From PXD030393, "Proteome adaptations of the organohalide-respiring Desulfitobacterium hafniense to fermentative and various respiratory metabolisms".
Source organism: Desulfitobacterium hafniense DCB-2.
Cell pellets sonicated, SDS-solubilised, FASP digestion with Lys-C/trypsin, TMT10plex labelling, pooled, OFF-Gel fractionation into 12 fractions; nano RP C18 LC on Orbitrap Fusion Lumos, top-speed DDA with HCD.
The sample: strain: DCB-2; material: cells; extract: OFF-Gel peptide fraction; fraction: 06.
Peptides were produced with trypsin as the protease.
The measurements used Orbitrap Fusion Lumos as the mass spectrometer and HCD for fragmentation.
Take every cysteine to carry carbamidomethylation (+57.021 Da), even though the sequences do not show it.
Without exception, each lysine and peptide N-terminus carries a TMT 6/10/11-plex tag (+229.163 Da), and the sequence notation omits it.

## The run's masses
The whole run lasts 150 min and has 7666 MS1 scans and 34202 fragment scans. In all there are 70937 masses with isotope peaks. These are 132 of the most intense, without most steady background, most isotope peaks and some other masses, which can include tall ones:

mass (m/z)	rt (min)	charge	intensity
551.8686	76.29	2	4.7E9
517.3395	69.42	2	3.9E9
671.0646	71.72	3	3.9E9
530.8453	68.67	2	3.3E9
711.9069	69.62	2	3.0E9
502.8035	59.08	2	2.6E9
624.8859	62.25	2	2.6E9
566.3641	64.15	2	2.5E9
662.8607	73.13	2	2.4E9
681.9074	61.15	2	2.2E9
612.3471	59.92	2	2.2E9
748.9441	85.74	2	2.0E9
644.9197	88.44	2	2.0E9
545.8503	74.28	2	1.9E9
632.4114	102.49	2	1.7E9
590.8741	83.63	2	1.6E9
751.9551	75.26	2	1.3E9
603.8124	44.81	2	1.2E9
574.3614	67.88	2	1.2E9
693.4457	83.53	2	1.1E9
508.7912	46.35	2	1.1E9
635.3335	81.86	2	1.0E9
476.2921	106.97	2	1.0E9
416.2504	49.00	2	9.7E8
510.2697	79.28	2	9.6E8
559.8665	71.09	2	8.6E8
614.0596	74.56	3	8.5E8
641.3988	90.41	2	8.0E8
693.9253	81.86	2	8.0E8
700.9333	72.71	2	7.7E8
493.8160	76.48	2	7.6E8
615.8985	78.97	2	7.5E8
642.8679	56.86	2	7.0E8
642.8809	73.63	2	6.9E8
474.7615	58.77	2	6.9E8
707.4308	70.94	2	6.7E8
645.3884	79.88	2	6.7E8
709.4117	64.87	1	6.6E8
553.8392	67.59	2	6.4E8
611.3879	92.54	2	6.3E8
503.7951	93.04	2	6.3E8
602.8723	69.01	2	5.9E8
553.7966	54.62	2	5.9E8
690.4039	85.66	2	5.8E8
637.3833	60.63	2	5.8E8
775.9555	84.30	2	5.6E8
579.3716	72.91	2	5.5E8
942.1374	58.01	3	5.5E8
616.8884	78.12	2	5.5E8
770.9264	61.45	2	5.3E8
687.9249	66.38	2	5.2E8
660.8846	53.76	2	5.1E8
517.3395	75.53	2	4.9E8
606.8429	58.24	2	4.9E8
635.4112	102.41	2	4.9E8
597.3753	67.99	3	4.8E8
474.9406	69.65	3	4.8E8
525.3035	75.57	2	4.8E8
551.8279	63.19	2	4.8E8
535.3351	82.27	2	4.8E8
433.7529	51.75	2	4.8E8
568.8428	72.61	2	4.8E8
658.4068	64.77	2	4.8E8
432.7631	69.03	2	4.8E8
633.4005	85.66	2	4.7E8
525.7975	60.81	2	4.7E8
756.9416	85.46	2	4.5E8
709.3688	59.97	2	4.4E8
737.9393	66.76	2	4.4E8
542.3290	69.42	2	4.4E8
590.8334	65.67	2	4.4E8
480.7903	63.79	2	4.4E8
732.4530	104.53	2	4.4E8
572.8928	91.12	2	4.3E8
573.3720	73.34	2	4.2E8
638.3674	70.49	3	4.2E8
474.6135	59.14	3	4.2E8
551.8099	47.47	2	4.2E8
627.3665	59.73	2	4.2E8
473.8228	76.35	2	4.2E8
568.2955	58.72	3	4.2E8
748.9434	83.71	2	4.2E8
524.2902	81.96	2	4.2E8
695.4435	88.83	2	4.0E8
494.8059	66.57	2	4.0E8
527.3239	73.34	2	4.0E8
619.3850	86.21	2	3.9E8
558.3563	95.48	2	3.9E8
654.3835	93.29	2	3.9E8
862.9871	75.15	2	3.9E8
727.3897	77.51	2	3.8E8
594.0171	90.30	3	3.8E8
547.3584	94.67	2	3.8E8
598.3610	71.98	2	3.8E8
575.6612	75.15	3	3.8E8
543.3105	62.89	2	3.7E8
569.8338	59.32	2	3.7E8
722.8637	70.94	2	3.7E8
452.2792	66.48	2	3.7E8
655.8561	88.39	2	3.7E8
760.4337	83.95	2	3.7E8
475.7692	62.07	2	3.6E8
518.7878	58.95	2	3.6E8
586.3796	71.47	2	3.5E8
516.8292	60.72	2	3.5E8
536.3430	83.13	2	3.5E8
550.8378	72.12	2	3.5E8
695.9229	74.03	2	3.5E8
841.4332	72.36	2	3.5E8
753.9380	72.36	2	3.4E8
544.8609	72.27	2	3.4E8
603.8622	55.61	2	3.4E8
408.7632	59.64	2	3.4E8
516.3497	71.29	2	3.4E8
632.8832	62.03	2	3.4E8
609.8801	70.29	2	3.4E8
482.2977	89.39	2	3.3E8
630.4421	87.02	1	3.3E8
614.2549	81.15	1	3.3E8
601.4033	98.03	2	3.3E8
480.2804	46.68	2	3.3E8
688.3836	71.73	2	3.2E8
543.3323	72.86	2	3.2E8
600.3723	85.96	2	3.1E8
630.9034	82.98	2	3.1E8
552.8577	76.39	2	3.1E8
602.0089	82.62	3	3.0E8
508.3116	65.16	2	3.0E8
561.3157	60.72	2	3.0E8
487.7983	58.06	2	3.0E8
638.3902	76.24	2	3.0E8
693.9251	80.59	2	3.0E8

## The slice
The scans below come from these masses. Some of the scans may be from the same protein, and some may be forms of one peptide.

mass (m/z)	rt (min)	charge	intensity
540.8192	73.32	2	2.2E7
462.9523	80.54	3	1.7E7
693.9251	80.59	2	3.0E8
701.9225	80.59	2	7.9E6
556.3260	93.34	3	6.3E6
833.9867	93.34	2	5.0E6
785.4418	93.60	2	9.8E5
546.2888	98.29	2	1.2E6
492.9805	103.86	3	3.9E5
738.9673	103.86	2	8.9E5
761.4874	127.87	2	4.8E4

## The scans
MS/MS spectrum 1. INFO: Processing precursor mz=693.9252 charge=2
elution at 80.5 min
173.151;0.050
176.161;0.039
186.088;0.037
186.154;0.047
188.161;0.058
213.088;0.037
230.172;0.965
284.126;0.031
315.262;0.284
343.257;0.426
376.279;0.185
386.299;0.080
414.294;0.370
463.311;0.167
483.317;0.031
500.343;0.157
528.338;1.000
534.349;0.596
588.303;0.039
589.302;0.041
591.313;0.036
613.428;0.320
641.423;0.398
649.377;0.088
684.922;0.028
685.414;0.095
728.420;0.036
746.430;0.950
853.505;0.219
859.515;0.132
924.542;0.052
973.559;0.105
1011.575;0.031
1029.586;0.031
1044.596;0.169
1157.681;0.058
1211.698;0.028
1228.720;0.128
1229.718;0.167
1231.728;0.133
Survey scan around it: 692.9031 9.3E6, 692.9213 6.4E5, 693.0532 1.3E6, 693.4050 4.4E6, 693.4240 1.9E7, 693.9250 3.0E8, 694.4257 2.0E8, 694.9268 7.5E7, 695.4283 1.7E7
Peak identities: b3 528.34, cleaved tag 230.17, y5 746.43, y3 534.35, b1 343.26, b4 641.42, b2 414.29, a4 613.43, a1 315.26, b6 853.51, y1 376.28, y8 1044.60, y2 463.31, a3 500.34, y6 859.52, y7 973.56, parent-NH3(2+) 685.41, y4 649.38, a2 386.30, b7 924.54, internal AN 186.09, internal PD 213.09, y5-H2O 728.42, b8 1011.58, internal PDA 284.13, parent-H2O(2+) 684.92
ID: LANLPDASK
Confidence in the match: very strong

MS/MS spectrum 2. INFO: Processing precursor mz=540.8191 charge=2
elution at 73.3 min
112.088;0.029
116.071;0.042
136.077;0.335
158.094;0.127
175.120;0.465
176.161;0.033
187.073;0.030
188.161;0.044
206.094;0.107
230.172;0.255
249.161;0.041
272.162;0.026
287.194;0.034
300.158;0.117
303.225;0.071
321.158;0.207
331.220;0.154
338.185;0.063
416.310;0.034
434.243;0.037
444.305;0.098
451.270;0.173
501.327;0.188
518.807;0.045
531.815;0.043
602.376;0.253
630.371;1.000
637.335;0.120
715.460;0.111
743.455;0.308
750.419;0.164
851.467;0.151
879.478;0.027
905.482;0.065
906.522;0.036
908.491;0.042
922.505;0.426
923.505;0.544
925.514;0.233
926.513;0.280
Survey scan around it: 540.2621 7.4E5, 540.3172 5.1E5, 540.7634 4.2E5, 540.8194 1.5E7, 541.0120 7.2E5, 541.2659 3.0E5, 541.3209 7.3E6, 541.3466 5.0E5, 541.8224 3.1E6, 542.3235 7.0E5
Peak identities: b4 630.37, y1 175.12, imm(Y) 136.08, b5 743.46, cleaved tag 230.17, a4 602.38, y2-NH3 321.16, b3 501.33, y3 451.27, y6 750.42, b1 331.22, y1-NH3 158.09, y5 637.34, internal LGE 300.16, a5 715.46, b2 444.31, a1 303.23, y2 338.19, parent-H2O(2+) 531.82, y3-NH3 434.24, b6 906.52, a2 416.31, internal GE 187.07, imm(R-NH3) 112.09
ID: TLGEIYR
Confidence in the match: very strong

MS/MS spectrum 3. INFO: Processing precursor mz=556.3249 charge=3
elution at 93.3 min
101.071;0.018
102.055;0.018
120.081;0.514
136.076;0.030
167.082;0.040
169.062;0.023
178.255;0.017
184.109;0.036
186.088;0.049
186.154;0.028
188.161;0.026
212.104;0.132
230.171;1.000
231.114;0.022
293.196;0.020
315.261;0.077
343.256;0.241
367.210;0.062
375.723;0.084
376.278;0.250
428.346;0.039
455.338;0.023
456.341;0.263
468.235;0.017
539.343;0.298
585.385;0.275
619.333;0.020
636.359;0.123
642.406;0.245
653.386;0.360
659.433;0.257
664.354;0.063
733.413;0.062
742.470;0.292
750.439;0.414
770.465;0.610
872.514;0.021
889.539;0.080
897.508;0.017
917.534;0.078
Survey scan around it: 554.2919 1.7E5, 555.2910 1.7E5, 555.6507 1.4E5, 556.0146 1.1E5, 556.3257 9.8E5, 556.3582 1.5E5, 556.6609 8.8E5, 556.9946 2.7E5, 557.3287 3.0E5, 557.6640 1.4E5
Peak identities: cleaved tag 230.17, b5 770.47, imm(F) 120.08, y4 750.44, y3 653.39, y2 539.34, a5 742.47, b3 585.39, b2 456.34, y1 376.28, b4 642.41, b1 343.26, internal PN 212.10, y3-NH3 636.36, y4(2+) 375.72, a6 889.54, b6 917.53, a1 315.26, y4-NH3 733.41, y4-NH3(2+) 367.21, internal GQ 186.09, a2 428.35, internal PN-CO 184.11, imm(Y) 136.08, imm(E) 102.06, imm(Q) 101.07, y5 897.51
ID: LIEGQFPNYK
Confidence in the match: very strong

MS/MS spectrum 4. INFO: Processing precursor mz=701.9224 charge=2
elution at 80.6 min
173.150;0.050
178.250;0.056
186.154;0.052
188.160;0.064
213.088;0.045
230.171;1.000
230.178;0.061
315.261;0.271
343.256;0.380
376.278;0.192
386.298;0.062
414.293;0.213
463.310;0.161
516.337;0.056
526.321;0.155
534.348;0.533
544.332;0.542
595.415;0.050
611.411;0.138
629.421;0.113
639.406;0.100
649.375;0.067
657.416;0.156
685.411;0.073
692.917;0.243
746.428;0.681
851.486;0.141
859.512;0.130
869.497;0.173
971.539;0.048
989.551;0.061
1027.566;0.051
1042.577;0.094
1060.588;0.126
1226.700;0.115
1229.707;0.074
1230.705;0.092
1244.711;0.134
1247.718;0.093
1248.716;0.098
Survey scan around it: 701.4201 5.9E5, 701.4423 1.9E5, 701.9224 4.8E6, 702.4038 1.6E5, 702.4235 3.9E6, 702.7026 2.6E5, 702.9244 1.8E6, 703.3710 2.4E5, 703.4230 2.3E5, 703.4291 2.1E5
Peak identities: no ion series assigned
ID: unassigned

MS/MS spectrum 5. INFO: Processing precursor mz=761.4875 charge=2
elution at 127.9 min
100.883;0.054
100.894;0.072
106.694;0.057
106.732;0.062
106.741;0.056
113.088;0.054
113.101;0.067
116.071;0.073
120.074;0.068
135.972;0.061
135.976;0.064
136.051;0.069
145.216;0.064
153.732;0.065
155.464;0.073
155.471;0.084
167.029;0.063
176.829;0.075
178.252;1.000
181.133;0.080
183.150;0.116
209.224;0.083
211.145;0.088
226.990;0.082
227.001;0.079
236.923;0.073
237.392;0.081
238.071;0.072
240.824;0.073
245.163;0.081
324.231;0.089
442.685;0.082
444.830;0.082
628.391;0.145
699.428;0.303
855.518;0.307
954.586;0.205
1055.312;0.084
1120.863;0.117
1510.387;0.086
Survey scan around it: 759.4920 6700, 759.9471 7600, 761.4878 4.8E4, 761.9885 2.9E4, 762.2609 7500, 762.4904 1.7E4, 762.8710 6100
Peak identities: no ion series assigned
ID: unassigned

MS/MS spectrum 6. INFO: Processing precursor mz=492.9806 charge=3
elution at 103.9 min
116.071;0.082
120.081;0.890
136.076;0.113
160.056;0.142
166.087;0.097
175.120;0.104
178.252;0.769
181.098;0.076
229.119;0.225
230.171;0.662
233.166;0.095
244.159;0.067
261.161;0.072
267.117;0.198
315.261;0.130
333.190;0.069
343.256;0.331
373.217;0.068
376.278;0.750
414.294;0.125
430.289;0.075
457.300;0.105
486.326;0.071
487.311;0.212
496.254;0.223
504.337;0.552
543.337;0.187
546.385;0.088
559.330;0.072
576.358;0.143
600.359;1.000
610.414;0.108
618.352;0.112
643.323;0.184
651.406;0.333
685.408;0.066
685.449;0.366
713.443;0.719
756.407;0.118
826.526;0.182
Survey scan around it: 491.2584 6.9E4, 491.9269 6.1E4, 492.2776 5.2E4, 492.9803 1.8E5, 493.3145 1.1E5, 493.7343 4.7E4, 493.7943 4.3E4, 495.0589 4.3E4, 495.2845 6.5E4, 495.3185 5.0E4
Peak identities: b4 600.36, imm(F) 120.08, y1 376.28, b5 713.44, cleaved tag 230.17, y2 504.34, a5 685.45, y3 651.41, b1 343.26, b3 543.34, b6 826.53, a1 315.26, b2 414.29, internal LF-CO 233.17, internal LF 261.16, y8-NH3(2+) 559.33, y2-H2O 486.33, y2-NH3(2+) 244.16
ID: IAEGLLFQK
Confidence in the match: very strong

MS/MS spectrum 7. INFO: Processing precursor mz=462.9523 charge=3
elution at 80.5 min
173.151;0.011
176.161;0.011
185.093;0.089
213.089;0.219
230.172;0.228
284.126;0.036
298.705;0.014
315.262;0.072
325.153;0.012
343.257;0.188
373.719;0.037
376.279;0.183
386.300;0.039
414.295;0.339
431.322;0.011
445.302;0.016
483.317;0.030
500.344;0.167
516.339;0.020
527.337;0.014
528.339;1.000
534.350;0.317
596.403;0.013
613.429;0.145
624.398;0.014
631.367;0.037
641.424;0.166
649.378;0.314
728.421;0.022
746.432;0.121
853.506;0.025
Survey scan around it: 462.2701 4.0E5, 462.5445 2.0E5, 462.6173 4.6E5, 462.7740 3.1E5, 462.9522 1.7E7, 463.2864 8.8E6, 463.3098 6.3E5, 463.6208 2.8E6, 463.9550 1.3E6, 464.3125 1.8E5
The same neutral mass as scan 1, at another charge and at about the same time. The peaks in common include that scan's b2, b3, b4, b6, y1, y3, y4 and y5.
Peak identities: b3 528.34, b2 414.30, y3 534.35, y4 649.38, cleaved tag 230.17, internal PD 213.09, b1 343.26, y1 376.28, a3 500.34, b4 641.42, a4 613.43, y5 746.43, internal PD-CO 185.09, a1 315.26, a2 386.30, y5(2+) 373.72, y4-H2O 631.37, internal PDA 284.13, b6 853.51, y5-H2O 728.42, y3-H2O 516.34, y2-H2O 445.30, b4-NH3 624.40
ID: LANLPDASK
Confidence in the match: very strong

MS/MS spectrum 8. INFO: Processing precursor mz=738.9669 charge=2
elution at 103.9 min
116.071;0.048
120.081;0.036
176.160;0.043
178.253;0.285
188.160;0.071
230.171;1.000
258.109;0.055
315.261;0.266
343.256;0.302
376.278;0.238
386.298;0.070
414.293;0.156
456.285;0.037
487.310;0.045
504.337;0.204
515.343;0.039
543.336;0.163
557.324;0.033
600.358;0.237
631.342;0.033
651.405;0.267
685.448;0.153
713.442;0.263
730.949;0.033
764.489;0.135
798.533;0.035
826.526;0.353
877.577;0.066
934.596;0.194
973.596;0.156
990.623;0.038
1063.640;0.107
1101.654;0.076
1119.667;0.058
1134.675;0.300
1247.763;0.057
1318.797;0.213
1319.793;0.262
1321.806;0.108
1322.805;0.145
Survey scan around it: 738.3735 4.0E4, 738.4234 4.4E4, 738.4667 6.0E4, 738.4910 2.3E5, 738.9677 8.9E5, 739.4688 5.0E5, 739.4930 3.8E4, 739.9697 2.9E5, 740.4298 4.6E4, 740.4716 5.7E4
Same neutral mass as scan 6, in a different charge state and at about the same time. Shared peaks include that scan's b2, b3, b4, b5, b6, y1, y2 and y3.
Peak identities: cleaved tag 230.17, b6 826.53, b1 343.26, y8 1134.68, y3 651.41, a1 315.26, b5 713.44, y1 376.28, b4 600.36, y2 504.34, y6 934.60, b3 543.34, b2 414.29, b7 973.60, a5 685.45, y4 764.49, y7 1063.64, b8 1101.65, a2 386.30, y5 877.58, internal AEG 258.11, y2-NH3 487.31, a3 515.34, imm(F) 120.08, a6 798.53
ID: IAEGLLFQK
Confidence in the match: very strong

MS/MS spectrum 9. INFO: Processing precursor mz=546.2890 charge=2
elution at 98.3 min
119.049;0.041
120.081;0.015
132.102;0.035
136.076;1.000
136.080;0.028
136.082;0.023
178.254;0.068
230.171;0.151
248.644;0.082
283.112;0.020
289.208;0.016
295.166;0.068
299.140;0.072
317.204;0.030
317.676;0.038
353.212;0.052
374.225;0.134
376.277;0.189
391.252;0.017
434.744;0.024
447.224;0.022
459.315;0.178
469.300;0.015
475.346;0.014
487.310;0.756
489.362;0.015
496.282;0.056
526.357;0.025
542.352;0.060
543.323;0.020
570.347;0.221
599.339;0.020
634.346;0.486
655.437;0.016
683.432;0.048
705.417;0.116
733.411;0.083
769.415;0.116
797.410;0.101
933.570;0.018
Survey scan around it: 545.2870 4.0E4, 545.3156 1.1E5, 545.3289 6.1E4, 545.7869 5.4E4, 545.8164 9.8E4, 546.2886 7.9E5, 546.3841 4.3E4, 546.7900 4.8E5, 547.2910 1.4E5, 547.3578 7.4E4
Peak identities: imm(Y) 136.08, b3 487.31, b4 634.35, b4-CH4SO 570.35, a3 459.32, cleaved tag 230.17, b2 374.23, a5 769.42, b5 797.41, b5-CH4SO 733.41, y2 295.17, y1 132.10, b1 317.20, a1 289.21, b3-H2O 469.30
ID: SGIM[Oxidation]YYI
Confidence in the match: very strong

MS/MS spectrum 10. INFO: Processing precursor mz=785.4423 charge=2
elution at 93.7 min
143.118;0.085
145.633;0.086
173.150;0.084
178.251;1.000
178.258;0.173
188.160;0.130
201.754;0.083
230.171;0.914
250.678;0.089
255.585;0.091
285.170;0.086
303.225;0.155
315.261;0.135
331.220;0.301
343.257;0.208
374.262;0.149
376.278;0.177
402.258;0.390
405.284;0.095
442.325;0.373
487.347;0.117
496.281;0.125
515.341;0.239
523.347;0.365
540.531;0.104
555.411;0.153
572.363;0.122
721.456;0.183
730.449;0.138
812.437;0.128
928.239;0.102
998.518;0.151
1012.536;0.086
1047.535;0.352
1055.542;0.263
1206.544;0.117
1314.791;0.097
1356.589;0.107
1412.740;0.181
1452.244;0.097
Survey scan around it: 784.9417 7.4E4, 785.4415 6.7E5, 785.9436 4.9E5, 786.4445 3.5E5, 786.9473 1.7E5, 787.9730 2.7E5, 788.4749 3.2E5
Peak identities: cleaved tag 230.17, b2 402.26, y2 523.35, b8 1047.54, b1 331.22, y7 1055.54, b3 515.34, y1 376.28, a1 303.23, y6 998.52, a2 374.26, y5 812.44, b4 572.36, a3 487.35
ID: TALGWSSDFK
Confidence in the match: very strong

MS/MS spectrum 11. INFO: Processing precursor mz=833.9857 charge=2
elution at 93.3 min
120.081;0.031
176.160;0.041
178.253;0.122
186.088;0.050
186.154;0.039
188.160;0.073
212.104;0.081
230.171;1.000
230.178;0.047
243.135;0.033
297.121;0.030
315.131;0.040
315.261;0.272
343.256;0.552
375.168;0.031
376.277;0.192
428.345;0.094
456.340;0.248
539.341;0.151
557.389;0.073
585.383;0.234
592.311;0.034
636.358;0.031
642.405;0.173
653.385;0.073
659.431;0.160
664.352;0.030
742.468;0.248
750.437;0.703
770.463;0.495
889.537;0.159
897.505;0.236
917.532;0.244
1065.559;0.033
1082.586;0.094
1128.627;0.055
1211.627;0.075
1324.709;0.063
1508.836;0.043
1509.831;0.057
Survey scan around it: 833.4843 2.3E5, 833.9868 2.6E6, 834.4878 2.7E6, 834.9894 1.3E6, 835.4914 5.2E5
Same neutral mass as scan 3, at another charge and at about the same time. Shared peaks include scan 3's b4, b5, b6, y1, y2, y3, y4 and y5.
Peak identities: cleaved tag 230.17, y4 750.44, b1 343.26, b5 770.46, a1 315.26, b2 456.34, a5 742.47, b6 917.53, y5 897.51, b3 585.38, y1 376.28, b4 642.41, a6 889.54, y2 539.34, a2 428.35, y7 1082.59, internal PN 212.10, y8 1211.63, a3 557.39, y3 653.39, y9 1324.71, b8 1128.63, internal GQ 186.09, internal EGQ 315.13, y7-NH3 1065.56, internal IE 243.14, y3-NH3 636.36, imm(F) 120.08, internal PNY 375.17, internal EGQ-H2O 297.12
ID: LIEGQFPNYK
Confidence in the match: very strong

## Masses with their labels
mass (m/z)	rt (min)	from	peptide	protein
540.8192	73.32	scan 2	TLGEIYR	Beta sliding clamp (B8FXW7)
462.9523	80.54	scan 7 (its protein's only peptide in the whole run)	LANLPDASK	Uncharacterized protein (B8FYU3) (rests on one peptide)
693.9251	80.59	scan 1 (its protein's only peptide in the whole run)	LANLPDASK	Uncharacterized protein (B8FYU3) (rests on one peptide)
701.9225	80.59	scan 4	unknown	-
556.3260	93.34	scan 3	LIEGQFPNYK	Beta sliding clamp (B8FXW7)
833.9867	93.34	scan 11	LIEGQFPNYK	Beta sliding clamp (B8FXW7)
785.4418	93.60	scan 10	TALGWSSDFK	Uncharacterized protein (B8FVV1)
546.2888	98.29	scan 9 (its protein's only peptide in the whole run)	SGIM[Oxidation]YYI	Transcriptional regulator, BadM/Rrf2 family (B8G0Y9) (rests on one peptide)
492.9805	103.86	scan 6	IAEGLLFQK	Uncharacterized protein (B8FVV1)
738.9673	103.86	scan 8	IAEGLLFQK	Uncharacterized protein (B8FVV1)
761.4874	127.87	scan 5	unknown	-

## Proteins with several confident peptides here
- Scans 2, 3 and 11: 2 peptides of Beta sliding clamp (Dhaf_0002, B8FXW7). These scans cover residues 198-204 and 235-244 of its 367 residues.
- Scans 6, 8 and 10: 2 peptides of Uncharacterized protein (Dhaf_0672, B8FVV1). These scans cover residues 111-119 and 408-417 of its 552 residues.